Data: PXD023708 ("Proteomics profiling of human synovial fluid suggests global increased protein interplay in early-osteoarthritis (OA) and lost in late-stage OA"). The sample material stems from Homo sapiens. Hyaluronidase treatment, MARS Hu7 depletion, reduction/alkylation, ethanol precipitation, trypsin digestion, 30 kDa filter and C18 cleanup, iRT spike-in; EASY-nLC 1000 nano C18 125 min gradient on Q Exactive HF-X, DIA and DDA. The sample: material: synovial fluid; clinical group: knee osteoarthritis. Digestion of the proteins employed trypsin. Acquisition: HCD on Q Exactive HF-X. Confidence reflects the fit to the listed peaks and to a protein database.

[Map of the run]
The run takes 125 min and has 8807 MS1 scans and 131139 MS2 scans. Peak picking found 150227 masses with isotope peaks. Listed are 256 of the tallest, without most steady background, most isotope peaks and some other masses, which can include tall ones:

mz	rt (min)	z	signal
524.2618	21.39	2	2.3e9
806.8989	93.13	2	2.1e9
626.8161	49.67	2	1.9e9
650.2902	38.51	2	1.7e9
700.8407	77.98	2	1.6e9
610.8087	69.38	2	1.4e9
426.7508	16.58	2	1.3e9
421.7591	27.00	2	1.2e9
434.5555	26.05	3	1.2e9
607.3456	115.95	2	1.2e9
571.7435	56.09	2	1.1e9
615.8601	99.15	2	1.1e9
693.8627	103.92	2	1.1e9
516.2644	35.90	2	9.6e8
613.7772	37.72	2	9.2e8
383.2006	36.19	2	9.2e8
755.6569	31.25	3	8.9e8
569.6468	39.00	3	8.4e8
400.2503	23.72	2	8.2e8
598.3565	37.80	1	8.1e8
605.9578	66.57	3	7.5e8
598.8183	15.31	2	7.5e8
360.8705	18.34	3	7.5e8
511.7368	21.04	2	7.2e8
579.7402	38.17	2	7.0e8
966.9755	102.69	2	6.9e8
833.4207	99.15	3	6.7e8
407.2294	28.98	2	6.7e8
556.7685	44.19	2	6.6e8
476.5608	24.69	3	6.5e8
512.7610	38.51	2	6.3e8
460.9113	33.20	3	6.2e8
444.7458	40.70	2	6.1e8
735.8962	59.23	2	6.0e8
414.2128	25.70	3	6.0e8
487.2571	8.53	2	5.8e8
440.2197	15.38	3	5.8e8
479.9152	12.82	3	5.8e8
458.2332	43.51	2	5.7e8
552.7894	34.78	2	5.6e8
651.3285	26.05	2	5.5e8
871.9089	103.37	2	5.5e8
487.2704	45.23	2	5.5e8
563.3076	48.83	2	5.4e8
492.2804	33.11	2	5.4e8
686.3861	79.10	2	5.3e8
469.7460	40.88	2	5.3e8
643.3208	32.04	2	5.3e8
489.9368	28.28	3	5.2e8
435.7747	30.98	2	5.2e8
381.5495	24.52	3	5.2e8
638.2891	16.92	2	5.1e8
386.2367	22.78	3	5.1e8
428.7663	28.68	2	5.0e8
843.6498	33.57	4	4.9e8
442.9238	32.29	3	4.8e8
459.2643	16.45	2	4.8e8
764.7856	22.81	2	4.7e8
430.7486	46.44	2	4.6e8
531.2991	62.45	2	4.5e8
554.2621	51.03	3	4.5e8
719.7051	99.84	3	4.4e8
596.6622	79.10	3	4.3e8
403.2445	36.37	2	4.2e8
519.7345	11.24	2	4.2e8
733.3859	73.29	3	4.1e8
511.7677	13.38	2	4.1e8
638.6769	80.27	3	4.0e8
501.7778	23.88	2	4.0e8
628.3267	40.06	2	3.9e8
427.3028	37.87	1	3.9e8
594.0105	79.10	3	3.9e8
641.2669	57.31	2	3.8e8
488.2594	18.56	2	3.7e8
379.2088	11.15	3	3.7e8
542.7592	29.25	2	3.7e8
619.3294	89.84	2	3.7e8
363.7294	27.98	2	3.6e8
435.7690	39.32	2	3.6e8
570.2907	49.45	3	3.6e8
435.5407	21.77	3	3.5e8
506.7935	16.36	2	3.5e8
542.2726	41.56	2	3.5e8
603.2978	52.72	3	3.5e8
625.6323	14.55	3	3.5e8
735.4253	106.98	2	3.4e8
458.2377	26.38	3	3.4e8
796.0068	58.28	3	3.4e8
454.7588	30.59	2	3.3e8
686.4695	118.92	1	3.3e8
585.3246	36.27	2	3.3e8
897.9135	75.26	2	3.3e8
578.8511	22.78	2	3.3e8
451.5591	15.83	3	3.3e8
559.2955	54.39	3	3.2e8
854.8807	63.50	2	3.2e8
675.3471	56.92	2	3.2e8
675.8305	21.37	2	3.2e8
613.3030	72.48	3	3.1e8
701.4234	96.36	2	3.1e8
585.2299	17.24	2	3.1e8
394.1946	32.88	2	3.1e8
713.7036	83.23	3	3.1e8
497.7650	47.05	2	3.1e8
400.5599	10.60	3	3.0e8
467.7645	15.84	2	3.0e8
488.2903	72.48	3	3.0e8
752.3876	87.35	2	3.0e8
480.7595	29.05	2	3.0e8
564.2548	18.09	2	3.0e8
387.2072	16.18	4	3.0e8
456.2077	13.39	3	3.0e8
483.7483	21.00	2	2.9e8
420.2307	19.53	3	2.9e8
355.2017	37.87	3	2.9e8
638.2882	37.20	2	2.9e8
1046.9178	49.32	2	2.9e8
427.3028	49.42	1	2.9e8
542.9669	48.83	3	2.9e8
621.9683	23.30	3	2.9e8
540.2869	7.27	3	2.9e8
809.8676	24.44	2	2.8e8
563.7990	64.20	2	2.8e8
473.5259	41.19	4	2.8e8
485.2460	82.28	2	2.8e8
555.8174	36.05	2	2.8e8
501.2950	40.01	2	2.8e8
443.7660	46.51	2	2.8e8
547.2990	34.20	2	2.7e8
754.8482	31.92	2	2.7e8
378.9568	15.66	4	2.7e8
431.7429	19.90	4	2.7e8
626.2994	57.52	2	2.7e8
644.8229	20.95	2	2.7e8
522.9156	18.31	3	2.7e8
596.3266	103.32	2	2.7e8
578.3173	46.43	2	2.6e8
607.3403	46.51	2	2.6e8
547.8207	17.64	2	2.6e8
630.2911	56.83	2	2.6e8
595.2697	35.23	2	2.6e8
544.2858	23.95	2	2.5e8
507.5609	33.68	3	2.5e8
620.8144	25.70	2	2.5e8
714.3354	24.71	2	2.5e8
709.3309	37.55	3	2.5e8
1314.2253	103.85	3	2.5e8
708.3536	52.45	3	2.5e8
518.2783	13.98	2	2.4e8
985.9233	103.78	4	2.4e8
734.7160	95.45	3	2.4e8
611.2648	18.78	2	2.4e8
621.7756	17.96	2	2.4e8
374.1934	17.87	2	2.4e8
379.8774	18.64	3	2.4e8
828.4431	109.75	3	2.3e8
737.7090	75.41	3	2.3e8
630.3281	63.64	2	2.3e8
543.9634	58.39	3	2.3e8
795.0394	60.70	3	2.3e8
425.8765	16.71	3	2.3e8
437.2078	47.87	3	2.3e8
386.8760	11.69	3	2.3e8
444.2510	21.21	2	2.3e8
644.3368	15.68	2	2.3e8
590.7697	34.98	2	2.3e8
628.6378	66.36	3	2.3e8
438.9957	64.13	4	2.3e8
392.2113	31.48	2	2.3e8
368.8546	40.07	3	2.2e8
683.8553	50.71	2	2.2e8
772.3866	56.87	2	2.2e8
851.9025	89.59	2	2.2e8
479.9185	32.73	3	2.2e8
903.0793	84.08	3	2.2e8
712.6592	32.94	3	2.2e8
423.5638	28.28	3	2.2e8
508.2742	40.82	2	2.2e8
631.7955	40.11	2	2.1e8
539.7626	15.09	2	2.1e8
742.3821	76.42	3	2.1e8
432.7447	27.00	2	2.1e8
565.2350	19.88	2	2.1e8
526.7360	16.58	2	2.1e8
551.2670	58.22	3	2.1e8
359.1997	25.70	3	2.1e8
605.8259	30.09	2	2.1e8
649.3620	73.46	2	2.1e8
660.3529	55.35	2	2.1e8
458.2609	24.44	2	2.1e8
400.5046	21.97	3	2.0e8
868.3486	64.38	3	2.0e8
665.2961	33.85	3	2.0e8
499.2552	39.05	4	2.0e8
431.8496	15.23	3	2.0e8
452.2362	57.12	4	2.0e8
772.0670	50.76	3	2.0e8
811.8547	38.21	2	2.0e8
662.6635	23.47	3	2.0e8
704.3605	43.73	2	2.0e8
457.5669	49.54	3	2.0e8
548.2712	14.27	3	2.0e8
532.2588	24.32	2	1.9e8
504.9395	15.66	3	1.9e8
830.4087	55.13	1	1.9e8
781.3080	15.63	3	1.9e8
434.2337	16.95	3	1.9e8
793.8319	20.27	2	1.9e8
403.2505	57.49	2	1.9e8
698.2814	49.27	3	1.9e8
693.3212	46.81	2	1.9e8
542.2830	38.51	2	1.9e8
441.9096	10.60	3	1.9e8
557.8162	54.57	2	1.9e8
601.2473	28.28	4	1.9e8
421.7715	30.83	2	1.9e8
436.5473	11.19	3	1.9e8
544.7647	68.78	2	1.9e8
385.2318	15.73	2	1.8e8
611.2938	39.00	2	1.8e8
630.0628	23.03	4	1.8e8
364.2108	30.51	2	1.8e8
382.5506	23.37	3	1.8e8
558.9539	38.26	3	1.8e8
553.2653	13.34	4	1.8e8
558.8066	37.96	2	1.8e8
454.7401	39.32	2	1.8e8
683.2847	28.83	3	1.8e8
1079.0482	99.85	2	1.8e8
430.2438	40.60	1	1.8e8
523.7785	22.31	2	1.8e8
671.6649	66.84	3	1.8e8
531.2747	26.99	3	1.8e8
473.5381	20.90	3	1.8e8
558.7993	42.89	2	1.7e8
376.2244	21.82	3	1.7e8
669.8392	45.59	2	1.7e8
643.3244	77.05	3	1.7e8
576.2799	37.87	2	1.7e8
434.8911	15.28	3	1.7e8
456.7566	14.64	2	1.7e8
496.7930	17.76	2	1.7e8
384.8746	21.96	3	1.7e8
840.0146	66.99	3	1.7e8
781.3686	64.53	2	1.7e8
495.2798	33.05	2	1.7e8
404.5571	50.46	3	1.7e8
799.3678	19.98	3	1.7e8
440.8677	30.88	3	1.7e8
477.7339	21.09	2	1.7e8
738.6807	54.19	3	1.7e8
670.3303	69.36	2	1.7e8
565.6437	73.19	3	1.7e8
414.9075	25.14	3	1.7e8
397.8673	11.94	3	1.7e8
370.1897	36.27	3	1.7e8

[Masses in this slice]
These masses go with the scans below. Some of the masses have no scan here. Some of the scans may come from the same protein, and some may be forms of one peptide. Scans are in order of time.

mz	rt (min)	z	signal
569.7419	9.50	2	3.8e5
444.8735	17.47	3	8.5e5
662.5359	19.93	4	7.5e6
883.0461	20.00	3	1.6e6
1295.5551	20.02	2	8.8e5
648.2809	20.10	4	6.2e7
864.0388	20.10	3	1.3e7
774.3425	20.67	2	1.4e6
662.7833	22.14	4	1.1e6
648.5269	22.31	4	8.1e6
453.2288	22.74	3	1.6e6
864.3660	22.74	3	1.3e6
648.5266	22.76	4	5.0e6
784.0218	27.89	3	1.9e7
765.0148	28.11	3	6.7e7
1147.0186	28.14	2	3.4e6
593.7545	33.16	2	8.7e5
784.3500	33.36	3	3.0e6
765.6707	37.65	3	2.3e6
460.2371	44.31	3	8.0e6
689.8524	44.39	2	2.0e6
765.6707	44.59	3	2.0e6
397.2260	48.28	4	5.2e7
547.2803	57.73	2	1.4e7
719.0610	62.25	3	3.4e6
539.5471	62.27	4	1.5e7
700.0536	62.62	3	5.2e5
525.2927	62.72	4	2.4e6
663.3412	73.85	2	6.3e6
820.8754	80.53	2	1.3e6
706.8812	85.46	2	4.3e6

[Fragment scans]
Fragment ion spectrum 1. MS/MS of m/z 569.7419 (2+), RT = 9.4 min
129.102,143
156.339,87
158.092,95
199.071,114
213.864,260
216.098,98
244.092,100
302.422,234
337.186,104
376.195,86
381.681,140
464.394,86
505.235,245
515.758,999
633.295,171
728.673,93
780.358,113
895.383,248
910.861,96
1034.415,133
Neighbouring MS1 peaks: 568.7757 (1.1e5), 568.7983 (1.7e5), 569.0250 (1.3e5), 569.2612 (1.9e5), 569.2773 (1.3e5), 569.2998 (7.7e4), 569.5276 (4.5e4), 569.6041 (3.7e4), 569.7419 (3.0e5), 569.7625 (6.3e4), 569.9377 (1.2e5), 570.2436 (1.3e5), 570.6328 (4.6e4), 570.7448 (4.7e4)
Peak assignments:
y7 895.38
y4 505.24
y5 633.30
y6-H2O++ 381.68
y6 780.36
b2 244.09
a2 216.10
y1-NH3 158.09
y3 376.20
Match: NEDFQESNR
Chance of being right: 99%
Alternatives: none found

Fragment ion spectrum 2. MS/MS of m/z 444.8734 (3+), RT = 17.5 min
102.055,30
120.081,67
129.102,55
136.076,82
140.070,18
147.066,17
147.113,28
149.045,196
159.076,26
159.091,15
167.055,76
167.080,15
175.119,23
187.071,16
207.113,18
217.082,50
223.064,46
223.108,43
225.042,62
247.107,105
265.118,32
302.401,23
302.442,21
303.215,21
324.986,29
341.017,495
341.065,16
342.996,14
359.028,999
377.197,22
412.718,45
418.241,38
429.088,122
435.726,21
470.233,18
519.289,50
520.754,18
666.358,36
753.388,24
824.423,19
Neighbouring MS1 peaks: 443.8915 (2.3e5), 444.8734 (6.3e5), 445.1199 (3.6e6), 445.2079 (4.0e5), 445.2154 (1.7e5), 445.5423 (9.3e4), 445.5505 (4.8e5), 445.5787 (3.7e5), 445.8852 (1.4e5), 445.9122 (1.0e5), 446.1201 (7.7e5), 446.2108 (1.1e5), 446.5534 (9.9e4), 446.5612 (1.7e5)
Peak assignments:
imm(Y) 136.08
imm(F) 120.08
y1-H2O 129.10
y4 519.29
y7++ 412.72
y3 418.24
y5 666.36
a2 265.12
a1 102.06
y1 147.11
y6 753.39
y6++ 377.20
y2 303.22
y7 824.42
y8++ 470.23
y9++ 520.75
Match: EYTDASFTN[Deamidated]RK
Chance of being right: 99%
Alternatives: none found

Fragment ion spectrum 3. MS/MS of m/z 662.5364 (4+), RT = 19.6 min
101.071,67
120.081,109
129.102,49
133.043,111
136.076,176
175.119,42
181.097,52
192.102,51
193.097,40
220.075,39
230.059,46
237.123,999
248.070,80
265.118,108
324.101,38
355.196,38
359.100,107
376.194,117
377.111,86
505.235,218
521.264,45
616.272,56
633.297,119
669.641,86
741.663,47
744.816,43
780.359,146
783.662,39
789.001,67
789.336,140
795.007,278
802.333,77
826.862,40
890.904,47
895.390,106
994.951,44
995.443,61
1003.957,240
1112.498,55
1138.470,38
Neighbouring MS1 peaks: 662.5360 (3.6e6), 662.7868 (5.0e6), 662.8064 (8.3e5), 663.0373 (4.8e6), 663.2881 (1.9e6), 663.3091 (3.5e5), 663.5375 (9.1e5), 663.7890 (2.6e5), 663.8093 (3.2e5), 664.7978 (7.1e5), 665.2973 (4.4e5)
Compared with scan 1, this peptide measures about 1508.65 Da heavier. Recurring here: scan 1's y3, y4, y5, y6 and y7.
Peak assignments:
a2 237.12
y19+++ 795.01
y16++ 1003.96
y4 505.24
imm(Y) 136.08
y6 780.36
y5 633.30
y3 376.19
imm(C(cam)) 133.04
imm(F) 120.08
b2 265.12
int C[Carbamidomethyl]SE-H2O 359.10
y7 895.39
int C[Carbamidomethyl]SE 377.11
y16+++ 669.64
int C[Carbamidomethyl]S 248.07
imm(Q) 101.07
y16-NH3++ 995.44
y5-NH3 616.27
y18+++ 741.66
y14++ 890.90
int C[Carbamidomethyl]S-H2O 230.06
y16-H2O++ 994.95
y1 175.12
y13++ 826.86
int C[Carbamidomethyl]S-CO 220.08
int YC[Carbamidomethyl] 324.10
y9 1138.47
int PEK 355.20
Match: TYC[Carbamidomethyl]SEPEKVDK[Carbamidomethyl]DNEDFQESNR
Chance of being right: 55%
Alternatives: TYC[Carbamidomethyl]SEPEK[Carbamidomethyl]VDKDNEDFQESNR [5%]; TYC[Carbamidomethyl]SEPEKVDKD[Carbamidomethyl]NEDFQESNR [5%]; TYC[Carbamidomethyl]SEPEKVD[Carbamidomethyl]KDNEDFQESNR [5%]

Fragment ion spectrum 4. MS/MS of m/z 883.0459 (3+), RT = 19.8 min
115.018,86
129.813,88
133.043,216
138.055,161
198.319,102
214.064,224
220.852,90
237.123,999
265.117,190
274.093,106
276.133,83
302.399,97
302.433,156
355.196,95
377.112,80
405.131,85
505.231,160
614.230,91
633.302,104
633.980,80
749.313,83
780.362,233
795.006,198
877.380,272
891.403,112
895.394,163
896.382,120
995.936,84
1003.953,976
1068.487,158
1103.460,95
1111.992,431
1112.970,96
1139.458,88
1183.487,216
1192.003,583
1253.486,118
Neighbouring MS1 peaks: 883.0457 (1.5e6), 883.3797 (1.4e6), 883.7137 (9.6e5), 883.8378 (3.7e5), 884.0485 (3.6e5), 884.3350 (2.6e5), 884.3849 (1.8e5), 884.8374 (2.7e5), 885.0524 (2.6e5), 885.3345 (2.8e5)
Peak assignments:
a2 237.12
y16++ 1003.95
y19++ 1192.00
y18++ 1111.99
prec-NH3+++ 877.38
y6 780.36
imm(C(cam)) 133.04
y19-NH3++ 1183.49
y19+++ 795.01
b2 265.12
y7 895.39
y4 505.23
y17++ 1068.49
y10 1253.49
y5 633.30
int PEK 355.20
y18-NH3++ 1103.46
int FQ 276.13
int C[Carbamidomethyl]SE 377.11
Match: TYC[Carbamidomethyl]SEPEKVDK[Carbamidomethyl]DNEDFQESNR
Chance of being right: 15%
Alternatives: TYC[Carbamidomethyl]SEPEK[Carbamidomethyl]VDKDNEDFQESNR [15%]

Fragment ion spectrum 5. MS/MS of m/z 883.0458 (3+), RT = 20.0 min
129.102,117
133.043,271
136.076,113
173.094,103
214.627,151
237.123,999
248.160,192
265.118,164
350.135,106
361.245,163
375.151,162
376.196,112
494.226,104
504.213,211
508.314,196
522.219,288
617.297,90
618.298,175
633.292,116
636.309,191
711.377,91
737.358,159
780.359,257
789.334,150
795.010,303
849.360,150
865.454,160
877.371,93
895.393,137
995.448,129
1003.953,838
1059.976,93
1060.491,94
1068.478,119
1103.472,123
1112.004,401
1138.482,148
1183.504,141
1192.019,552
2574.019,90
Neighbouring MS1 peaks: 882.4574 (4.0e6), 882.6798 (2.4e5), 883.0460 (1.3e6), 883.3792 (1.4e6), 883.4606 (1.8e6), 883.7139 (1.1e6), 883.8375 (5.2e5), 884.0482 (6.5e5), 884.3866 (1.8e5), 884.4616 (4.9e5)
Peak assignments:
a2 237.12
y16++ 1003.95
y19++ 1192.02
y18++ 1112.00
y19+++ 795.01
imm(C(cam)) 133.04
y6 780.36
y8-NH3++ 504.21
b2 265.12
y20+++ 849.36
y9 1138.48
y19-NH3++ 1183.50
y7 895.39
y16-NH3++ 995.45
y18-NH3++ 1103.47
y17++ 1068.48
y5 633.29
imm(Y) 136.08
y3 376.20
y17-NH3++ 1059.98
prec-NH3+++ 877.37
Match: TYC[Carbamidomethyl]SEPEKVDK[Carbamidomethyl]DNEDFQESNR
Chance of being right: 15%
Alternatives: TYC[Carbamidomethyl]SEPEK[Carbamidomethyl]VDKDNEDFQESNR [15%]

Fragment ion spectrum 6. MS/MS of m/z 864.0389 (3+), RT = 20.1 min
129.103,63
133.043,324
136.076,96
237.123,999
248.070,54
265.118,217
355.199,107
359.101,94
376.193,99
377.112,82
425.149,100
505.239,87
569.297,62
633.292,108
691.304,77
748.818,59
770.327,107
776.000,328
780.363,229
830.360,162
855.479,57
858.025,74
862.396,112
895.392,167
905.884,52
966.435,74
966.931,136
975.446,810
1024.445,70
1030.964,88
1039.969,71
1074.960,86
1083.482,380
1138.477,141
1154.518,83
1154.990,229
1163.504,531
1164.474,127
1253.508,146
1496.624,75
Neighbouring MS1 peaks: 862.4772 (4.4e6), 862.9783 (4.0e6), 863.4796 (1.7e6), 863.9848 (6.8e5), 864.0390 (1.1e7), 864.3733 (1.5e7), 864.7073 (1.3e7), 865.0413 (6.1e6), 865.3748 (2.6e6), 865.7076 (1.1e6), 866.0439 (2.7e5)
Compared with scan 1, the neutral mass is about 1451.63 Da heavier. The peaks in common include scan 1's y3, y4, y5, y6 and y7.
Peak assignments:
a2 237.12
y16++ 975.45
y19++ 1163.50
y18++ 1083.48
y19+++ 776.00
imm(C(cam)) 133.04
y6 780.36
y19-NH3++ 1154.99
b2 265.12
y7 895.39
y20+++ 830.36
y10 1253.51
y9 1138.48
y16-NH3++ 966.93
y14++ 862.40
y5 633.29
int PEK 355.20
b3 425.15
y3 376.19
imm(Y) 136.08
int C[Carbamidomethyl]SE-H2O 359.10
y17-H2O++ 1030.96
y4 505.24
y18-NH3++ 1074.96
int C[Carbamidomethyl]SE 377.11
y11++ 691.30
y12 1496.62
y16-H2O++ 966.44
y17++ 1039.97
y8 1024.45
int PEKVD 569.30
y12++ 748.82
int C[Carbamidomethyl]S 248.07
b15++ 905.88
Match: TYC[Carbamidomethyl]SEPEKVDKDNEDFQESNR
Chance of being right: 99%
Alternatives: none found

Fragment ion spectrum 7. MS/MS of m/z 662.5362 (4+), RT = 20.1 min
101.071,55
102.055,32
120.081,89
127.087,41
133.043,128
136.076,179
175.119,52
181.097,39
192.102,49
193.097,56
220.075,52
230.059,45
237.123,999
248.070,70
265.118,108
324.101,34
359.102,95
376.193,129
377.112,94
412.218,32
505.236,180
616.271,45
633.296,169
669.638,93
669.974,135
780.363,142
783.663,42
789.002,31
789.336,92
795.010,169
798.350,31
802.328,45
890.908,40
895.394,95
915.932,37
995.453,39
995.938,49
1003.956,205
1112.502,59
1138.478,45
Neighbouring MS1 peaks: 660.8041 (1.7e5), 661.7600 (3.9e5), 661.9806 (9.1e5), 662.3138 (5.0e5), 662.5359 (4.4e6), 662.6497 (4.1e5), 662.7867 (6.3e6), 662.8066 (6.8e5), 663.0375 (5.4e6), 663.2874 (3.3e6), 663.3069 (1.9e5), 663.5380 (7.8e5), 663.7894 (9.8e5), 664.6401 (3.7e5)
Relative to scan 6, this peptide measures about 57.02 Da heavier. The peaks in common include scan 6's b2, y3, y4, y5, y6, y7 and y9. Shifted by that mass, divided by the ion's charge: that scan's y14++ to 890.91, y16++ to 1003.96, y19+++ to 795.01.
Peak assignments:
a2 237.12
y16++ 1003.96
y4 505.24
imm(Y) 136.08
y5 633.30
y19+++ 795.01
y6 780.36
y16+++ isotope 669.97
y3 376.19
imm(C(cam)) 133.04
b2 265.12
y7 895.39
int C[Carbamidomethyl]SE-H2O 359.10
int C[Carbamidomethyl]SE 377.11
y16+++ 669.64
imm(F) 120.08
int C[Carbamidomethyl]S 248.07
imm(Q) 101.07
int C[Carbamidomethyl]S-CO 220.08
y1 175.12
y5-NH3 616.27
y9 1138.48
int C[Carbamidomethyl]S-H2O 230.06
y14++ 890.91
int YC[Carbamidomethyl] 324.10
int PEK[Carbamidomethyl] 412.22
imm(E) 102.06
y13++ 798.35
Match: TYC[Carbamidomethyl]SEPEK[Carbamidomethyl]VDKDNEDFQESNR
Chance of being right: 80%
Alternatives: TYC[Carbamidomethyl]SEPEKVDK[Carbamidomethyl]DNEDFQESNR [10%]

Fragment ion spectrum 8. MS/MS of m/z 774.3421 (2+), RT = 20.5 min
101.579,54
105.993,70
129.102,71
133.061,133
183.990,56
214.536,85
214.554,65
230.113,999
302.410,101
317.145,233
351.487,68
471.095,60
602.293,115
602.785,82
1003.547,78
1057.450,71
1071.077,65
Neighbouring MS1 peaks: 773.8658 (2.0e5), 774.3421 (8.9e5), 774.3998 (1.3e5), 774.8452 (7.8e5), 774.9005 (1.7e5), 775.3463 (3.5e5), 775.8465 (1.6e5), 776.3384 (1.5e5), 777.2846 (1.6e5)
Peak assignments:
y2 230.11
y3 317.15
y1 133.06
Match: FNKNNEGTYYSPN
Chance of being right: 80%
Alternatives: none found

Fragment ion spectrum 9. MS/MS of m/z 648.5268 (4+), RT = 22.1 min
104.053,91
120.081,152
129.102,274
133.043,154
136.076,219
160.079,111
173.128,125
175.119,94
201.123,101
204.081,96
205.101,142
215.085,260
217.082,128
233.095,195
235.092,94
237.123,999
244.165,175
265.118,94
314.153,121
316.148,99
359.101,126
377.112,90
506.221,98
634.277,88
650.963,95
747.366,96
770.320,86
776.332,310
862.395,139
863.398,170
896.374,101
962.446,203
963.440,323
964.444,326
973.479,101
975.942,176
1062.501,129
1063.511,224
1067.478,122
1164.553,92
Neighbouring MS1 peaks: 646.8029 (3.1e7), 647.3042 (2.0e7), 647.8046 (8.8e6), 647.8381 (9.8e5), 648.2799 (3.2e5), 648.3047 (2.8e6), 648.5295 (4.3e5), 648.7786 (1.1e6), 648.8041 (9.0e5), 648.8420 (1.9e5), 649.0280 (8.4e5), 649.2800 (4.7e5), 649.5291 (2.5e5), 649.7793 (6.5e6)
Compared with scan 6, the neutral mass is about 0.98 Da heavier. The peaks in common include that scan's b2. Moved by the same mass, divided by the ion's charge: scan 6's y4 to 506.22, y5 to 634.28, y7 to 896.37, y16++ to 975.94, y19+++ to 776.33.
Peak assignments:
a2 237.12
y19+++ 776.33
imm(Y) 136.08
y16++ 975.94
imm(C(cam)) 133.04
imm(F) 120.08
int C[Carbamidomethyl]SE-H2O 359.10
y7 896.37
y4 506.22
y16+++ 650.96
y1 175.12
b2 265.12
int C[Carbamidomethyl]SE 377.11
y5 634.28
Match: TYC[Carbamidomethyl]SEPEKVDKDNEDFQESN[Deamidated]R
Chance of being right: 85%
Alternatives: none found

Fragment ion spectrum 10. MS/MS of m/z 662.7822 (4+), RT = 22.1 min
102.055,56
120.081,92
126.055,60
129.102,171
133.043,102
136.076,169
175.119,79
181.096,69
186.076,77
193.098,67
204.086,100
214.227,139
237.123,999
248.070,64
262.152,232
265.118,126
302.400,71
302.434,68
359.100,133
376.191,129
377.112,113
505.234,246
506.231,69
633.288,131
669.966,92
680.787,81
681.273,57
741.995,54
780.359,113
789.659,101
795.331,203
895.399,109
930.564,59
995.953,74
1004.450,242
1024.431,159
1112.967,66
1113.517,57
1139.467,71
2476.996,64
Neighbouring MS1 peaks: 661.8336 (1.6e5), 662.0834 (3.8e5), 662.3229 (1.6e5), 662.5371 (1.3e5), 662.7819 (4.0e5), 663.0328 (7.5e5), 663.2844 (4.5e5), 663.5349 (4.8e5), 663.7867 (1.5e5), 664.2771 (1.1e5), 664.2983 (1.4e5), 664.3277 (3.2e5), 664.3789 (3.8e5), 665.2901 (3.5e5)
Peak assignments:
a2 237.12
y4 505.23
y16++ 1004.45
y19+++ 795.33
imm(Y) 136.08
y8 1024.43
int C[Carbamidomethyl]SE-H2O 359.10
y5 633.29
y3 376.19
b2 265.12
y6 780.36
int C[Carbamidomethyl]SE 377.11
y7 895.40
imm(C(cam)) 133.04
imm(F) 120.08
y16+++ 669.97
y1 175.12
y16-NH3++ 995.95
int C[Carbamidomethyl]S 248.07
imm(E) 102.06
y18+++ 742.00
Match: TYC[Carbamidomethyl]SEPEK[Carboxymethyl]VDKDNEDFQESNR
Chance of being right: 35%
Alternatives: TYC[Carbamidomethyl]SEPEKVDK[Carboxymethyl]DNEDFQESNR [35%]

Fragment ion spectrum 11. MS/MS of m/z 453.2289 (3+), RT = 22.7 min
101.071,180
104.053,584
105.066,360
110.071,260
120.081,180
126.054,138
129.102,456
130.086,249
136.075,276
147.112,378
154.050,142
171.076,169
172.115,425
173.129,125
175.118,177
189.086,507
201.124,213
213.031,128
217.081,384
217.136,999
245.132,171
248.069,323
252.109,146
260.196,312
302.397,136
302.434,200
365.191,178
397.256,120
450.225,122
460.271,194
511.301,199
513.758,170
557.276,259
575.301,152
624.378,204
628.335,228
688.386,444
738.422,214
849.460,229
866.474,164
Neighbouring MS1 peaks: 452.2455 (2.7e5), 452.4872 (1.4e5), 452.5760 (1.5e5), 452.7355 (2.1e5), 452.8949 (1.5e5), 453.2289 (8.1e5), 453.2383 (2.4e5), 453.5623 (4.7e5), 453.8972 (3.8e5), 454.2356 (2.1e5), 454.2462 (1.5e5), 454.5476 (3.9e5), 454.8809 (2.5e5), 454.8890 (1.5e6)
Peak assignments:
a2 217.14
imm(M) 104.05
y1-H2O 129.10
y1 147.11
int SC[Carbamidomethyl] 248.07
y2 260.20
imm(H) 110.07
y9++ 557.28
y1-NH3 130.09
y7-NH3 849.46
y6 738.42
int LS 201.12
y5 624.38
y4 511.30
imm(Q) 101.07
int LNH 365.19
b2 245.13
y8++ 513.76
y7 866.47
int NH 252.11
int LS-CO 173.13
y3 397.26
Match: MLSC[Carbamidomethyl]QNLNHLK
Chance of being right: 99%
Alternatives: none found

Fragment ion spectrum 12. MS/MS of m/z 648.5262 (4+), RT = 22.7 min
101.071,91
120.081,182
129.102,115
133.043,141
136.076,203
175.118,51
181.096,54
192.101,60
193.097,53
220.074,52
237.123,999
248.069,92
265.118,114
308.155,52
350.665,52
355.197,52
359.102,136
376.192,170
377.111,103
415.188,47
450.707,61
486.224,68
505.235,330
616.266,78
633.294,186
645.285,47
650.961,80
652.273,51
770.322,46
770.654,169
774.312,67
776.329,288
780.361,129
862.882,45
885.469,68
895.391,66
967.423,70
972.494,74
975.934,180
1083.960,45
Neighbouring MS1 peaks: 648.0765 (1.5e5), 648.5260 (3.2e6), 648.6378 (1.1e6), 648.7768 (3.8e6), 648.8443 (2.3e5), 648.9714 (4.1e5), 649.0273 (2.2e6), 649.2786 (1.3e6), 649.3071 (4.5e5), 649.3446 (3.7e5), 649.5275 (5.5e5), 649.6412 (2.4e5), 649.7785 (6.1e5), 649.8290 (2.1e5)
Same precursor as scan 9. A modification may sit on another residue here, which would move the fragments between the two sites. The peaks in common include scan 9's b2, y1, y16++, y16+++ and y19+++.
Peak assignments:
a2 237.12
y4 505.24
y19+++ 776.33
imm(Y) 136.08
y5 633.29
imm(F) 120.08
y16++ 975.93
y3 376.19
imm(C(cam)) 133.04
int C[Carbamidomethyl]SE-H2O 359.10
y6 780.36
b2 265.12
int C[Carbamidomethyl]SE 377.11
int C[Carbamidomethyl]S 248.07
imm(Q) 101.07
y16+++ 650.96
y5-NH3 616.27
y16-NH3++ 967.42
y7 895.39
int C[Carbamidomethyl]S-CO 220.07
int PEK 355.20
y1 175.12
y14++ 862.88
Match: TYC[Carbamidomethyl]SEPEKVDKDN[Deamidated]EDFQESNR
Chance of being right: 85%
Alternatives: none found

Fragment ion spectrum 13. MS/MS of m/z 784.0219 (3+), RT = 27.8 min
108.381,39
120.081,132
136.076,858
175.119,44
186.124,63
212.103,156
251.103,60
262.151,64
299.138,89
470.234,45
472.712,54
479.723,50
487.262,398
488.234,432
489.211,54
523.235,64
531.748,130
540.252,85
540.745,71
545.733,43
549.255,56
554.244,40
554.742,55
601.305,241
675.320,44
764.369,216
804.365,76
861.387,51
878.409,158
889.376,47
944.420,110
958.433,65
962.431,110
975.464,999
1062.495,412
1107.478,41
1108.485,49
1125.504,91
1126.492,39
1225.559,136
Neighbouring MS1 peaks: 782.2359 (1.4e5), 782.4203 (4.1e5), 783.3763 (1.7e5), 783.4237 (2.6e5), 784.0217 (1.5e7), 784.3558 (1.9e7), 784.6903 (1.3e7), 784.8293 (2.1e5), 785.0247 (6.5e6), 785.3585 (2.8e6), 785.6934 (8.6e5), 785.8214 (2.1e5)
Peak assignments:
y8 975.46
imm(Y) 136.08
y8++ 488.23
y9 1062.50
y4 487.26
y5 601.31
y6 764.37
y7 878.41
int PN 212.10
y10 1225.56
imm(F) 120.08
y9++ 531.75
b8-H2O 944.42
b8 962.43
b9 1125.50
b6 804.37
y8-NH3 958.43
y2 262.15
y9-NH3++ 523.24
int YS 251.10
b9-NH3++ 554.74
b8-H2O++ 472.71
int PNYN 489.21
b7 861.39
y8-NH3++ 479.72
b9-H2O isotope 1108.49
y4-NH3 470.23
y1 175.12
b5 675.32
b9-H2O 1107.48
b9-H2O++ 554.24
Match: FNK[Carbamidomethyl]NNEGTYYSPNYNPQSR
Chance of being right: 55%
Alternatives: [Carbamidomethyl]-FNKNNEGTYYSPNYNPQSR [15%]

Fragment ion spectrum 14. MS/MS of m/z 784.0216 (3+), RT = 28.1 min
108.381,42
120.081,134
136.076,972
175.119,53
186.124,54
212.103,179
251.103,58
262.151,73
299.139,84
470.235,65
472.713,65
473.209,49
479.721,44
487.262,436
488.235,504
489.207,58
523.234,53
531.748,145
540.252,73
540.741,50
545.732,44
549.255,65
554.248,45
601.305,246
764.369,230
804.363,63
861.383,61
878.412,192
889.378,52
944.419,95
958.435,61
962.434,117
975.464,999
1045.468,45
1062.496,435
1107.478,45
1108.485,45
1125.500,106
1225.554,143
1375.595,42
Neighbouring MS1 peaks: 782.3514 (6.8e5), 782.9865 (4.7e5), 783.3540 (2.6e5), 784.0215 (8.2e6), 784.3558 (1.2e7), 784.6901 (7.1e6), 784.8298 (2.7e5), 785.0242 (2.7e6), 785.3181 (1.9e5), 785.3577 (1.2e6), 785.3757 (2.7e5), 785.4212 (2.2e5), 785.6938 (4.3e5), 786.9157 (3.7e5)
Peak assignments:
y8 975.46
imm(Y) 136.08
y8++ 488.24
y4 487.26
y9 1062.50
y5 601.31
y6 764.37
y7 878.41
int PN 212.10
y9++ 531.75
y10 1225.55
imm(F) 120.08
b8 962.43
b9 1125.50
b8-H2O 944.42
y2 262.15
b8-H2O++ 472.71
y4-NH3 470.24
b6 804.36
b7 861.38
y8-NH3 958.44
int PNYN 489.21
int YS 251.10
y9-NH3++ 523.23
y1 175.12
b8-NH3++ 473.21
b9-H2O++ 554.25
y9-NH3 1045.47
b9-H2O 1107.48
b9-H2O isotope 1108.49
y8-NH3++ 479.72
b11 1375.60
Match: FNK[Carbamidomethyl]NNEGTYYSPNYNPQSR
Chance of being right: 55%
Alternatives: [Carbamidomethyl]-FNKNNEGTYYSPNYNPQSR [10%]; FNKNNE[Carbamidomethyl]GTYYSPNYNPQSR [5%]

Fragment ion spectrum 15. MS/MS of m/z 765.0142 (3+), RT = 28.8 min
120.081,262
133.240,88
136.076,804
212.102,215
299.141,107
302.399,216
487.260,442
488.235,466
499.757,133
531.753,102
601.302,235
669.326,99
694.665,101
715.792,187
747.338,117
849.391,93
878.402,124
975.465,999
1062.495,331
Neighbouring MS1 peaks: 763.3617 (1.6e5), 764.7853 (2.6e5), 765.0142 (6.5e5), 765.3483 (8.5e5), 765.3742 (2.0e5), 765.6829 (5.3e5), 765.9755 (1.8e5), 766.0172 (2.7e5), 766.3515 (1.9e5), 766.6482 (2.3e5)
Peak assignments:
y8 975.47
imm(Y) 136.08
y8++ 488.24
y4 487.26
y9 1062.50
imm(F) 120.08
y5 601.30
int PN 212.10
y7 878.40
b6 747.34
y9++ 531.75
Match: FNKNNEGTYYSPNYNPQSR
Chance of being right: 90%
Alternatives: none found

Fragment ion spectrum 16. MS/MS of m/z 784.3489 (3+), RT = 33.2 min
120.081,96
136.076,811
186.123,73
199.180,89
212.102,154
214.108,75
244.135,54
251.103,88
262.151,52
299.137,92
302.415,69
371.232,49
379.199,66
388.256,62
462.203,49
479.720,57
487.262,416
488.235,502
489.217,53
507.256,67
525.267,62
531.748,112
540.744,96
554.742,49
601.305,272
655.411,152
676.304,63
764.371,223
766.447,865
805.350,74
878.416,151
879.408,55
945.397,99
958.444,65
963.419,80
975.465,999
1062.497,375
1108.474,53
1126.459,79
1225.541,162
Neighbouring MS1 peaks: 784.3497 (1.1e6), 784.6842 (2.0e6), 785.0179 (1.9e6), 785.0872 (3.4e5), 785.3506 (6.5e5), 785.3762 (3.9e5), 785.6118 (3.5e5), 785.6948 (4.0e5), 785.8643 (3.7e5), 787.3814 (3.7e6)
Compared with scan 15, the neutral mass is about 58.00 Da heavier. Recurring here: scan 15's y4, y5, y7, y8, y8++, y9 and y9++. Shifted by that mass: scan 15's b6 to 805.35.
Peak assignments:
y8 975.47
imm(Y) 136.08
y8++ 488.24
y4 487.26
y9 1062.50
y5 601.31
y6 764.37
int PN 212.10
y7 878.42
y9++ 531.75
b8-H2O 945.40
imm(F) 120.08
int SPN 299.14
int YS 251.10
b8 963.42
b6 805.35
y8-NH3 958.44
b5 676.30
y8-NH3++ 479.72
y4++ 244.14
b9-H2O 1108.47
y2 262.15
b9-H2O++ 554.74
Match: FNK[Carboxymethyl]NNEGTYYSPNYNPQSR
Chance of being right: 70%
Alternatives: none found

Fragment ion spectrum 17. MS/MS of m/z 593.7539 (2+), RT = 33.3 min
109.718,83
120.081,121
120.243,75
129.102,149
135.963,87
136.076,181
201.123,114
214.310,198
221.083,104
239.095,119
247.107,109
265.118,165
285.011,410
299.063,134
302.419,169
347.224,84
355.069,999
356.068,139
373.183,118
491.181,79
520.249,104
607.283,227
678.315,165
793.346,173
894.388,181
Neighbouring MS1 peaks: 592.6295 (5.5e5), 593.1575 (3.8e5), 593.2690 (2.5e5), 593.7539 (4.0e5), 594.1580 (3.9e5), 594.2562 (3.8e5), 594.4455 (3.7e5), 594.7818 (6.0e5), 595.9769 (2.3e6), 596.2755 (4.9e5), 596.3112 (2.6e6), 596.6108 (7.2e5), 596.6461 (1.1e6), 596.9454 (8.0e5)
Relative to scan 2, this peptide measures about 146.11 Da lighter. Moved by the same mass: that scan's y4 to 373.18 (y3 here), y5 to 520.25 (y4 here), y6 to 607.28 (y5 here), y7 to 678.32 (y6 here).
Peak assignments:
y5 607.28
imm(Y) 136.08
y8 894.39
y7 793.35
y6 678.32
a2 265.12
imm(F) 120.08
y3 373.18
y4 520.25
b4-H2O 491.18
Match: EYTDASFTN[Ammonia-loss]R
Chance of being right: 70%
Alternatives: none found

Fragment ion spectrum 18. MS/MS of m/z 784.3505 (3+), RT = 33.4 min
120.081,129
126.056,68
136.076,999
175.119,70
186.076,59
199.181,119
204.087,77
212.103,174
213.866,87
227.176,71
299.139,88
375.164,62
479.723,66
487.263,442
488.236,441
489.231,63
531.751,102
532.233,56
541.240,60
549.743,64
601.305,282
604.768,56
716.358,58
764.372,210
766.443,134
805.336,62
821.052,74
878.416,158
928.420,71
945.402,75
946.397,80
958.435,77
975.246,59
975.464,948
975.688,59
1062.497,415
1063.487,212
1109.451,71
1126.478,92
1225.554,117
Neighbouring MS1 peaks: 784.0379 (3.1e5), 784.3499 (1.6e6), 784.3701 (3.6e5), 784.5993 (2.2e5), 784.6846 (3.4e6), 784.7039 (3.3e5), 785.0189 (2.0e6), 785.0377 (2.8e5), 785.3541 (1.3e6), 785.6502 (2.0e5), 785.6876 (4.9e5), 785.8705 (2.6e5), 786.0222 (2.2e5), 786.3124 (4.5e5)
Relative to scan 15, this peptide measures about 58.01 Da heavier. The peaks in common include that scan's y4, y5, y7, y8, y8++, y9 and y9++.
Peak assignments:
imm(Y) 136.08
y8 975.46
y4 487.26
y8++ 488.24
y9 1062.50
y5 601.31
y6 764.37
int PN 212.10
y7 878.42
imm(F) 120.08
y10 1225.55
y9++ 531.75
b9 1126.48
b8-NH3 946.40
y8-NH3 958.44
b8-H2O 945.40
b9-NH3 1109.45
y1 175.12
y8-NH3++ 479.72
int PNY 375.16
y10-NH3++ 604.77
Match: FNK[Carboxymethyl]NNEGTYYSPNYNPQSR
Chance of being right: 65%
Alternatives: none found

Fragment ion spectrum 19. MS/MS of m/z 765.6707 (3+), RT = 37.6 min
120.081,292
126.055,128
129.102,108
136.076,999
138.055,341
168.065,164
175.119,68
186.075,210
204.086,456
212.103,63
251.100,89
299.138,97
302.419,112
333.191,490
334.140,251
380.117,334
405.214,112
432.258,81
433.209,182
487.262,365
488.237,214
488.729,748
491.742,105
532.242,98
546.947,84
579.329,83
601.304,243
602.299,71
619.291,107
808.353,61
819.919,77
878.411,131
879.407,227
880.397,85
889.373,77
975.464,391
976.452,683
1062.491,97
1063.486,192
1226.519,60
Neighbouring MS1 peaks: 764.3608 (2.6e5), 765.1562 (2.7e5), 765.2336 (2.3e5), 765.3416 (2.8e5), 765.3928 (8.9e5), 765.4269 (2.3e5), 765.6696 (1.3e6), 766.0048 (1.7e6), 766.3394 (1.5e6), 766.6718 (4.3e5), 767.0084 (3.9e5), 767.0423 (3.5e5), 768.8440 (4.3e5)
Peak assignments:
imm(Y) 136.08
y8++ 488.73
y8 976.45
y4 487.26
imm(F) 120.08
y5 601.30
y7 879.41
y9 1063.49
b5 619.29
y9++ 532.24
b8-NH3 889.37
y1 175.12
int NP 212.10
Match: FN[Deamidated]KNNEGTYYSPN[Deamidated]YNPQSR
Chance of being right: 20%
Alternatives: FNKNN[Deamidated]EGTYYSPN[Deamidated]YNPQSR [15%]; FNKN[Deamidated]NEGTYYSPN[Deamidated]YNPQSR [15%]; FN[Deamidated]KNNEGTYYSPNYN[Deamidated]PQSR [10%]

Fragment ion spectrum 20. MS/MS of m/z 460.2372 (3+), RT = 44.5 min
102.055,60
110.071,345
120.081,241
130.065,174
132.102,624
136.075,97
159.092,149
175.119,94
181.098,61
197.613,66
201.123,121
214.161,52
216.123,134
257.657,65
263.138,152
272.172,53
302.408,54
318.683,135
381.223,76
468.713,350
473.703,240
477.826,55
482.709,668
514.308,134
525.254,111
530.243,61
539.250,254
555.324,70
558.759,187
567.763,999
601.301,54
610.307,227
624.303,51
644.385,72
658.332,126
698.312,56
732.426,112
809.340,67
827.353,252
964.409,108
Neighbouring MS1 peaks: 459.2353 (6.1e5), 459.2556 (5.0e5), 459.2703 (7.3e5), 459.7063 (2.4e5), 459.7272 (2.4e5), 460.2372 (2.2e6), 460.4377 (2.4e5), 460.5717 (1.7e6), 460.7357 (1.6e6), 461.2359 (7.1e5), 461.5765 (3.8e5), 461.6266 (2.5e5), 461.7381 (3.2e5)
Peak assignments:
b10++ 567.76
b8++ 482.71
y1 132.10
imm(H) 110.07
b9++ 539.25
b7 827.35
b8-H2O++ 473.70
b10-H2O++ 558.76
b8 964.41
b7-H2O 809.34
b9-H2O++ 530.24
a1 102.06
b6 698.31
b11++ 624.30
Match: ERGPEEEHLGIL
Chance of being right: 99%
Alternatives: none found

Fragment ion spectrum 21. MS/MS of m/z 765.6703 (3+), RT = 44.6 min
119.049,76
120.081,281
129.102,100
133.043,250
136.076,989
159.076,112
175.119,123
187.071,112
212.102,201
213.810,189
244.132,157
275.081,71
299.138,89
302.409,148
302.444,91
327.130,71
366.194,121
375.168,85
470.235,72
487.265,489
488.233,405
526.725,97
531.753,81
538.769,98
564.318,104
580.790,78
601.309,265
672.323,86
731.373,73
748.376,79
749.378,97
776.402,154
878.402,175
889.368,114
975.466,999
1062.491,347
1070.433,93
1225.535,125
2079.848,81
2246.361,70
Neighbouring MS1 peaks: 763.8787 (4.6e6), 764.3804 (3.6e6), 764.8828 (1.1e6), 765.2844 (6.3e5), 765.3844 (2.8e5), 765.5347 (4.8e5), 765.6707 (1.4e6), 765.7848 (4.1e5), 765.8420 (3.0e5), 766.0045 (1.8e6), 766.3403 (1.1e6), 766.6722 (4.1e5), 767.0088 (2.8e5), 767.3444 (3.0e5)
Peak assignments:
y8 975.47
imm(Y) 136.08
y4 487.27
y8++ 488.23
y9 1062.49
imm(F) 120.08
y5 601.31
int PN 212.10
y7 878.40
y4++ 244.13
y1 175.12
b8-H2O 889.37
int GT 159.08
int EG 187.07
b9-H2O++ 526.73
b9 1070.43
int YY-CO 299.14
int PNY 375.17
y9++ 531.75
y4-NH3 470.24
int YY 327.13
Match: FN[Deamidated]KN[Deamidated]NEGTYYSPNYNPQSR
Chance of being right: 35%
Alternatives: FN[Deamidated]KNN[Deamidated]EGTYYSPNYNPQSR [30%]; FNKN[Deamidated]N[Deamidated]EGTYYSPNYNPQSR [20%]

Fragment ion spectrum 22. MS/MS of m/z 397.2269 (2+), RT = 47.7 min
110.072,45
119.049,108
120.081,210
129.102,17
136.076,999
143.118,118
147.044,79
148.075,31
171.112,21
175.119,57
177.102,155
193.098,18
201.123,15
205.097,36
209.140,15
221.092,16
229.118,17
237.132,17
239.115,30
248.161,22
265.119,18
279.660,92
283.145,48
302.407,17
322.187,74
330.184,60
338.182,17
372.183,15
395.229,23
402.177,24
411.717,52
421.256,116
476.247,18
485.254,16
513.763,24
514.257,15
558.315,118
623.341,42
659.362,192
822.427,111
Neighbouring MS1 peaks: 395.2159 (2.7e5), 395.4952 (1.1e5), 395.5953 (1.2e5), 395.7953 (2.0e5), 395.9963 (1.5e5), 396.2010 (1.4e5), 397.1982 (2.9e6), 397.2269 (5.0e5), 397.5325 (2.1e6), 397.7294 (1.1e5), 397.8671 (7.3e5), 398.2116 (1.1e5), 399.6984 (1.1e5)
Peak assignments: none made
Match: none found

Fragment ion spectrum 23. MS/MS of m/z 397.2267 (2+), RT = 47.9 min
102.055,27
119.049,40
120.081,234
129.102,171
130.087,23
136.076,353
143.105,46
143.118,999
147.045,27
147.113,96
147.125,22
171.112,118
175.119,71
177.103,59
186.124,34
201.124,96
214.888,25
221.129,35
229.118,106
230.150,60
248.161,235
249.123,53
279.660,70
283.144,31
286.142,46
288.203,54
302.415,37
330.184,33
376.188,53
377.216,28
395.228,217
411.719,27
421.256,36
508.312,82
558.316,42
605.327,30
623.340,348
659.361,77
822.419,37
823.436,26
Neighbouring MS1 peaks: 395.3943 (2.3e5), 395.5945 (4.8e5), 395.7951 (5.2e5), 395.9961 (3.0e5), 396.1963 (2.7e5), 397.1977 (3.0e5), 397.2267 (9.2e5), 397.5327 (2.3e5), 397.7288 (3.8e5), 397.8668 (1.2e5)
Peak assignments:
a2 143.12
y5 623.34
y2 248.16
imm(F) 120.08
y3 395.23
y1-H2O 129.10
b2 171.11
int ID 229.12
y1 147.11
int ID-CO 201.12
y4 508.31
y2-H2O 230.15
int DIF 376.19
int FT 249.12
b3 286.14
int FT-CO 221.13
y5-H2O 605.33
y3-H2O 377.22
y1-NH3 130.09
Match: GIDIFTK
Chance of being right: 99%
Alternatives: none found

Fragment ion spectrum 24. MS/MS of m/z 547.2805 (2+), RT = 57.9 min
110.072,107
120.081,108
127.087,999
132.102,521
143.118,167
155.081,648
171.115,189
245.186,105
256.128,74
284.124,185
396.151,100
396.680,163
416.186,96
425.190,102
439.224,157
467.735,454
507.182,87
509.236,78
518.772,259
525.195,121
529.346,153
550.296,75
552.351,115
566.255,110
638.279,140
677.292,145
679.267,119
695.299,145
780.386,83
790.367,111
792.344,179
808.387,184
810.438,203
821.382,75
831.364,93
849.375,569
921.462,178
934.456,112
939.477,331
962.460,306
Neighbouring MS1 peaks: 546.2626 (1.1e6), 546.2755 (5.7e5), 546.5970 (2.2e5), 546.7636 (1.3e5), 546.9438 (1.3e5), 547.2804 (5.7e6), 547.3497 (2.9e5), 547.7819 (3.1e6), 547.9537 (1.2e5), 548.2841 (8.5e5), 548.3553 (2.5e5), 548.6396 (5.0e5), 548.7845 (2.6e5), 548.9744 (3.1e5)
Compared with scan 20, this peptide measures about 285.14 Da lighter. The peaks in common include scan 20's y1. Moved by the same mass, divided by the ion's charge: scan 20's b8 to 679.27 (b6 here), b9++ to 396.68 (b7++ here), b10++ to 425.19 (b8++ here).
Peak assignments:
a2 127.09
b2 155.08
b8 849.38
y1 132.10
y8 939.48
b9 962.46
y9++ 518.77
y7 810.44
int LG 171.12
b3 284.12
y8-H2O 921.46
int LG-CO 143.12
b7++ 396.68
int EEEH 525.20
b6 679.27
y5 552.35
imm(H) 110.07
y2 245.19
b8++ 425.19
int EEH 396.15
b8-H2O++ 416.19
b8-H2O 831.36
int EEHL 509.24
a8 821.38
a3 256.13
Match: GPEEEHLGIL
Chance of being right: 99%
Alternatives: none found

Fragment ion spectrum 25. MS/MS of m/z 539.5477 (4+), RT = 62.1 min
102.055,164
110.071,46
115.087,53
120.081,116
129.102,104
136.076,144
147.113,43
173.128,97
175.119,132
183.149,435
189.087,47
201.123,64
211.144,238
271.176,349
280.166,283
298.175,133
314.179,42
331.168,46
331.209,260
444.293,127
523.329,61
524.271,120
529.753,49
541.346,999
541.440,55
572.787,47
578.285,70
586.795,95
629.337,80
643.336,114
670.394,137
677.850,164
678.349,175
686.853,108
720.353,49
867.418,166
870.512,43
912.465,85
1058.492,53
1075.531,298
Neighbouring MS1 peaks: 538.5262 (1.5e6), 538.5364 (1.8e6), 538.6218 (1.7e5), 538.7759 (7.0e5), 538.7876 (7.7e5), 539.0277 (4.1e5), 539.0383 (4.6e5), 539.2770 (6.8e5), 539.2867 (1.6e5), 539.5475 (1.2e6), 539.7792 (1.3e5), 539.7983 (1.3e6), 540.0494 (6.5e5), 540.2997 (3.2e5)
Peak assignments:
y5 541.35
int PL-CO 183.15
y5++ 271.18
b9 1075.53
int PLS-H2O 280.17
y3 331.21
int PL 211.14
b12-H2O++ isotope 678.35
b12-H2O++ 677.85
imm(E) 102.06
imm(Y) 136.08
y6 670.39
int PLS 298.18
y1 175.12
y4 444.29
imm(F) 120.08
b11++ 643.34
b12++ 686.85
a2 173.13
b10++ 586.80
b8 912.47
b10-NH3++ 578.29
b2 201.12
b9-NH3++ 529.75
imm(H) 110.07
y8 870.51
y3-NH3 314.18
Match: VTFHNK[Carbamidomethyl]GAYPLSIEPIGVR
Chance of being right: 40%
Alternatives: VTFH[Carbamidomethyl]NKGAYPLSIEPIGVR [30%]

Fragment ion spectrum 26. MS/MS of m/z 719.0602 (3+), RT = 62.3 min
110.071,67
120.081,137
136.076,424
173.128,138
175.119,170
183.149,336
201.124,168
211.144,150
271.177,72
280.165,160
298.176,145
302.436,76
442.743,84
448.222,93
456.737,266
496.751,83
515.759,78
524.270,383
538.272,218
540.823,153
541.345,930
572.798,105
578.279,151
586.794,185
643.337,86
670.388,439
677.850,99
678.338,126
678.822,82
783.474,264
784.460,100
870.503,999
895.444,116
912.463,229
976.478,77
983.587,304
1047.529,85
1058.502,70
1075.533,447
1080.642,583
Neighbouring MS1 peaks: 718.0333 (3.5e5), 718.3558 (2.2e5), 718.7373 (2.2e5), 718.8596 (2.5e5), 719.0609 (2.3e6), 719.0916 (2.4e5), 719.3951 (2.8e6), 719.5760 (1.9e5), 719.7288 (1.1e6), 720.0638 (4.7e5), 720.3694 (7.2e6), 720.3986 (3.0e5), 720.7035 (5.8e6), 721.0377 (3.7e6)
Peak assignments:
y8 870.50
y5 541.35
y10 1080.64
b9 1075.53
y6 670.39
imm(Y) 136.08
int PL-CO 183.15
y9 983.59
b8++ 456.74
y7 783.47
b8 912.46
b9++ 538.27
b10++ 586.79
y1 175.12
b2 201.12
int PLS-H2O 280.17
y10++ 540.82
b10-NH3++ 578.28
int PL 211.14
int PLS 298.18
a2 173.13
imm(F) 120.08
b12-NH3++ 678.34
b8-NH3 895.44
b12-H2O++ 677.85
b8-NH3++ 448.22
b11++ 643.34
a9 1047.53
y5++ 271.18
b9-NH3 1058.50
imm(H) 110.07
Match: VTFHNK[Carbamidomethyl]GAYPLSIEPIGVR
Chance of being right: 40%
Alternatives: VTFH[Carbamidomethyl]NKGAYPLSIEPIGVR [30%]

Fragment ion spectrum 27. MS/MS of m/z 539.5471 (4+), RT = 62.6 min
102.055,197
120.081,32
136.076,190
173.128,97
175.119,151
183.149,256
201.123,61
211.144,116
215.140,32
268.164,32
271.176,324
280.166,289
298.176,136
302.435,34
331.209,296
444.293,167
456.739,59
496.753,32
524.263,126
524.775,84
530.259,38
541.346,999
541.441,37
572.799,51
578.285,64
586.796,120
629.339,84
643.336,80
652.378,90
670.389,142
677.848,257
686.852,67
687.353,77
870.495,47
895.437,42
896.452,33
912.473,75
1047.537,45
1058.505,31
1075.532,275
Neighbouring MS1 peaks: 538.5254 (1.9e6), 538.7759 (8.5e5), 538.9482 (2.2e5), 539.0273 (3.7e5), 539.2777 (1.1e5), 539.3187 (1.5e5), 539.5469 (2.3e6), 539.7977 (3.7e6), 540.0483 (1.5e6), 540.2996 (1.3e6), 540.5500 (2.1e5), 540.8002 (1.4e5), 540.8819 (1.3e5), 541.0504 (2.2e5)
Peak assignments:
y5 541.35
y5++ 271.18
y3 331.21
int PLS-H2O 280.17
b9 1075.53
b12-H2O++ 677.85
int PL-CO 183.15
imm(E) 102.06
imm(Y) 136.08
y4 444.29
y1 175.12
y6 670.39
int PLS 298.18
b10++ 586.80
int PL 211.14
a2 173.13
y6-H2O 652.38
b11++ 643.34
b12++ isotope 687.35
b8 912.47
b12++ 686.85
b10-NH3++ 578.29
b2 201.12
b8++ 456.74
a9 1047.54
b8-NH3 895.44
int PIG 268.16
imm(F) 120.08
b9-NH3 1058.51
Match: VTFHNK[Carbamidomethyl]GAYPLSIEPIGVR
Chance of being right: 40%
Alternatives: VTFH[Carbamidomethyl]NKGAYPLSIEPIGVR [30%]

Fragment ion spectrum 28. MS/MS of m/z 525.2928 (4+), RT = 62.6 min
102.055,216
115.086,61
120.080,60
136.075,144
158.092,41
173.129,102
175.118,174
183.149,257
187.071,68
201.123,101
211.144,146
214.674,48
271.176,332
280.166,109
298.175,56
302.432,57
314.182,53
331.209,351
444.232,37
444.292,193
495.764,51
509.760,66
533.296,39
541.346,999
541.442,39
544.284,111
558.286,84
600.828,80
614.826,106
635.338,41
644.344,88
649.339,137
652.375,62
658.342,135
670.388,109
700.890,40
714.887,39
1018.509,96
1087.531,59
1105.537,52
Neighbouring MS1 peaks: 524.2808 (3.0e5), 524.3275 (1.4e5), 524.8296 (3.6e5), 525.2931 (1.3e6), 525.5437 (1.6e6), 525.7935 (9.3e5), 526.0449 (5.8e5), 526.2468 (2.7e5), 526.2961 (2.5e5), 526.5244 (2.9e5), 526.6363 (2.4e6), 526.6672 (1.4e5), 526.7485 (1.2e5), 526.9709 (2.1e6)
Peak assignments:
y5 541.35
y3 331.21
y5++ 271.18
int PL-CO 183.15
imm(E) 102.06
y4 444.29
y1 175.12
int PL 211.14
imm(Y) 136.08
b12-H2O++ 649.34
b12++ 658.34
int PLS-H2O 280.17
y6 670.39
b11++ 614.83
a2 173.13
b2 201.12
b9 1018.51
b10++ 558.29
b9++ 509.76
y6-H2O 652.38
imm(F) 120.08
int PLS 298.18
y3-NH3 314.18
y1-NH3 158.09
b13++ 714.89
Match: VTFHNKGAYPLSIEPIGVR
Chance of being right: 99%
Alternatives: none found

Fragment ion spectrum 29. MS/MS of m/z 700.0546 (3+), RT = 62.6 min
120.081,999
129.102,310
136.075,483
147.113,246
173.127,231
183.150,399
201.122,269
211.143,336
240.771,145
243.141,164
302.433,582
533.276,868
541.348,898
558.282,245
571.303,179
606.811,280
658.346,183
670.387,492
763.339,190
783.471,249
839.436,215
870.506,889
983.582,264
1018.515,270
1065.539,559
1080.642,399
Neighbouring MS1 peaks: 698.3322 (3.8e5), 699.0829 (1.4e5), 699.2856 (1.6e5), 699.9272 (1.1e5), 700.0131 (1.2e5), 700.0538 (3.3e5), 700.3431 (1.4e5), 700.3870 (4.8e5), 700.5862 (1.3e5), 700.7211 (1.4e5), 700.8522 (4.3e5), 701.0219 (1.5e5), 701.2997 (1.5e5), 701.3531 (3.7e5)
The same neutral mass as scan 28, in a different charge state and at about the same time. The peaks in common include scan 28's b2, b9, b10++, b12++, y5 and y6.
Peak assignments:
imm(F) 120.08
y5 541.35
y8 870.51
y6 670.39
imm(Y) 136.08
y10 1080.64
int PL-CO 183.15
int PL 211.14
b9 1018.52
b2 201.12
y9 983.58
y7 783.47
b10++ 558.28
a2 173.13
b12++ 658.35
Match: VTFHNKGAYPLSIEPIGVR
Chance of being right: 90%
Alternatives: none found

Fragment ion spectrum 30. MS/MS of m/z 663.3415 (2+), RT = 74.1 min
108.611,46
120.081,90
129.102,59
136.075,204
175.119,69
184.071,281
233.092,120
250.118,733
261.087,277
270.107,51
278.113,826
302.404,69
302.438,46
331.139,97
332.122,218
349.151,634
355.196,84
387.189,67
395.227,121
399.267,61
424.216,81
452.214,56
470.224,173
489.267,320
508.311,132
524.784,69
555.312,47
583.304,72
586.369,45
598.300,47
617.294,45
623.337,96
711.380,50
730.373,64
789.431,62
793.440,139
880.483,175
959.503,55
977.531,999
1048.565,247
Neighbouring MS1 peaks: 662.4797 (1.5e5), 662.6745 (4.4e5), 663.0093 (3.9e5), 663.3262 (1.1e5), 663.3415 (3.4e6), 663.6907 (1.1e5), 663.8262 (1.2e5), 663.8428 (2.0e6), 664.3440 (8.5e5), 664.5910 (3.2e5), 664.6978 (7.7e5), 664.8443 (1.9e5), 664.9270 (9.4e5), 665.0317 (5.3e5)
Compared with scan 23, the neutral mass is about 532.23 Da heavier. Shared peaks include scan 23's y3, y4 and y5.
Peak assignments:
y9 977.53
b2 278.11
a2 250.12
b3 349.15
y9++ 489.27
b2-NH3 261.09
y10 1048.57
b3-NH3 332.12
imm(Y) 136.08
y8 880.48
int PSGID 470.22
y7 793.44
y4 508.31
y3 395.23
b3-H2O 331.14
y5 623.34
imm(F) 120.08
int PSGI 355.20
int PSGIDI 583.30
y10++ 524.78
y1-H2O 129.10
y9-H2O 959.50
Match: NYAPSGIDIFTK
Chance of being right: 99%
Alternatives: none found

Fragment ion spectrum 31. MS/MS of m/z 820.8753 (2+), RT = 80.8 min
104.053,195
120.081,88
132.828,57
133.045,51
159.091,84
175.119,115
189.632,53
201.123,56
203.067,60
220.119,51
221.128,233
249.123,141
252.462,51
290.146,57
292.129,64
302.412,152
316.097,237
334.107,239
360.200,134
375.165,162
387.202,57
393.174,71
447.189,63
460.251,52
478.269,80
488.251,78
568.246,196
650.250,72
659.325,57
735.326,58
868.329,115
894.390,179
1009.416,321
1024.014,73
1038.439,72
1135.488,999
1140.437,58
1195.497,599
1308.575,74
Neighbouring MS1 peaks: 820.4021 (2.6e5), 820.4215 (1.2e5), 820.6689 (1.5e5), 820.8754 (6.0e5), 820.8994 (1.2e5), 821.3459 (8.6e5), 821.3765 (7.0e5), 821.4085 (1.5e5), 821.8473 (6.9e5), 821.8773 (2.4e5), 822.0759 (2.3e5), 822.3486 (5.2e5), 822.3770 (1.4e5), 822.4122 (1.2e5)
Peak assignments:
y10 1135.49
a2 221.13
y10++ 568.25
imm(M) 104.05
b4-H2O 375.17
b2 249.12
y7 868.33
y1 175.12
imm(F) 120.08
b5-H2O 488.25
y9 1038.44
y5 650.25
b4 393.17
int FGS 292.13
y2 290.15
int SL 201.12
Match: TFGSLPGLSMC[Carbamidomethyl]AEDR
Chance of being right: 99%
Alternatives: none found

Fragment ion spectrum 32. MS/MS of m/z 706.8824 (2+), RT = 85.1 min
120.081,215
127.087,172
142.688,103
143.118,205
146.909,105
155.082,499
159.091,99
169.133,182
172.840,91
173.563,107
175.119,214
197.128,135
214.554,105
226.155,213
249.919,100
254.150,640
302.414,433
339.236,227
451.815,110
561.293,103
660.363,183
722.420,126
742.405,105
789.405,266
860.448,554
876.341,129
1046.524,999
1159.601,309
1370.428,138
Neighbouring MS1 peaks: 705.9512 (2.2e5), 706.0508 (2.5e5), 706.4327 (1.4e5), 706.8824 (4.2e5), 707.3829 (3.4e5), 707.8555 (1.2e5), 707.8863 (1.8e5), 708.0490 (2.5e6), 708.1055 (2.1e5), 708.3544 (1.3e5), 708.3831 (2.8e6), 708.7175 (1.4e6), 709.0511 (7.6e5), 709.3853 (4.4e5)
Peak assignments:
y9 1046.52
b3 254.15
y8 860.45
b2 155.08
y10 1159.60
y7 789.41
y1 175.12
a3 226.16
y6 660.36
int PV-CO 169.13
a2 127.09
int PV 197.13
y5 561.29
imm(W) 159.09
Match: GPVIWAEVGDTIR
Chance of being right: 99%
Alternatives: none found

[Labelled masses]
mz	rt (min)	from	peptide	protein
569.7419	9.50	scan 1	NEDFQESNR	CP
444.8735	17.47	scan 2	EYTDASFTN[Deamidated]RK	CP
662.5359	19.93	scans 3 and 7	TYC[Carbamidomethyl]SEPEK[Carbamidomethyl]VDKDNEDFQESNR (site uncertain)	CP
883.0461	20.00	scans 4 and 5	TYC[Carbamidomethyl]SEPEKVDK[Carbamidomethyl]DNEDFQESNR (only a guess)	CP, if the peptide is right
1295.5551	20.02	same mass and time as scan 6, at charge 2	TYC[Carbamidomethyl]SEPEKVDKDNEDFQESNR	CP
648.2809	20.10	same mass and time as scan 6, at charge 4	TYC[Carbamidomethyl]SEPEKVDKDNEDFQESNR	CP
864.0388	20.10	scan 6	TYC[Carbamidomethyl]SEPEKVDKDNEDFQESNR	CP
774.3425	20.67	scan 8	FNKNNEGTYYSPN (uncertain)	CP, if the peptide is right
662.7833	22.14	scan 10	TYC[Carbamidomethyl]SEPEK[Carboxymethyl]VDKDNEDFQESNR (only a guess)	CP, if the peptide is right
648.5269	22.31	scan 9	TYC[Carbamidomethyl]SEPEKVDKDNEDFQESN[Deamidated]R	CP
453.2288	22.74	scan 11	MLSC[Carbamidomethyl]QNLNHLK	CP
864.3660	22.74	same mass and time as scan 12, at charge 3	TYC[Carbamidomethyl]SEPEKVDKDN[Deamidated]EDFQESNR	CP
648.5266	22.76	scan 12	TYC[Carbamidomethyl]SEPEKVDKDN[Deamidated]EDFQESNR	CP
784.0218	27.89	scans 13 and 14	FNK[Carbamidomethyl]NNEGTYYSPNYNPQSR (uncertain)	CP, if the peptide is right
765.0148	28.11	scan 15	FNKNNEGTYYSPNYNPQSR	CP
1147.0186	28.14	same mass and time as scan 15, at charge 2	FNKNNEGTYYSPNYNPQSR	CP
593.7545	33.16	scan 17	EYTDASFTN[Ammonia-loss]R (uncertain)	CP, if the peptide is right
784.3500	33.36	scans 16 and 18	FNK[Carboxymethyl]NNEGTYYSPNYNPQSR (uncertain)	CP, if the peptide is right
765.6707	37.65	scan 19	FN[Deamidated]KNNEGTYYSPN[Deamidated]YNPQSR (only a guess)	CP, if the peptide is right
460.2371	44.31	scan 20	ERGPEEEHLGIL	CP
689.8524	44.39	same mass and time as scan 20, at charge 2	ERGPEEEHLGIL	CP
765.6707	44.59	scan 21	FN[Deamidated]KN[Deamidated]NEGTYYSPNYNPQSR (site uncertain)	CP
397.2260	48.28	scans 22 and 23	GIDIFTK	CP
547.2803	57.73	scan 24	GPEEEHLGIL	CP
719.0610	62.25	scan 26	VTFHNK[Carbamidomethyl]GAYPLSIEPIGVR (only a guess)	CP, if the peptide is right
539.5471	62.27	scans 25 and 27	VTFHNK[Carbamidomethyl]GAYPLSIEPIGVR (only a guess)	CP, if the peptide is right
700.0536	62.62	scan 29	VTFHNKGAYPLSIEPIGVR	CP
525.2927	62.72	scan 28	VTFHNKGAYPLSIEPIGVR	CP
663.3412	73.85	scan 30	NYAPSGIDIFTK	CP
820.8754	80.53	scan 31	TFGSLPGLSMC[Carbamidomethyl]AEDR	CP
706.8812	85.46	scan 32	GPVIWAEVGDTIR	CP

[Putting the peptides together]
- Scans 1, 2, 6, 7, 9, 11, 12, 15, 20, 21, 23, 24, 28, 29, 30, 31 and 32: 12 peptides of Ceruloplasmin (CP, P00450). These scans cover residues 238-258, 266-280, 335-345, 384-395 and 427-500 of its 1065 residues. Scans 3, 4, 5, 8, 10, 13, 14, 16, 17, 18, 19, 25, 26 and 27 may belong here too.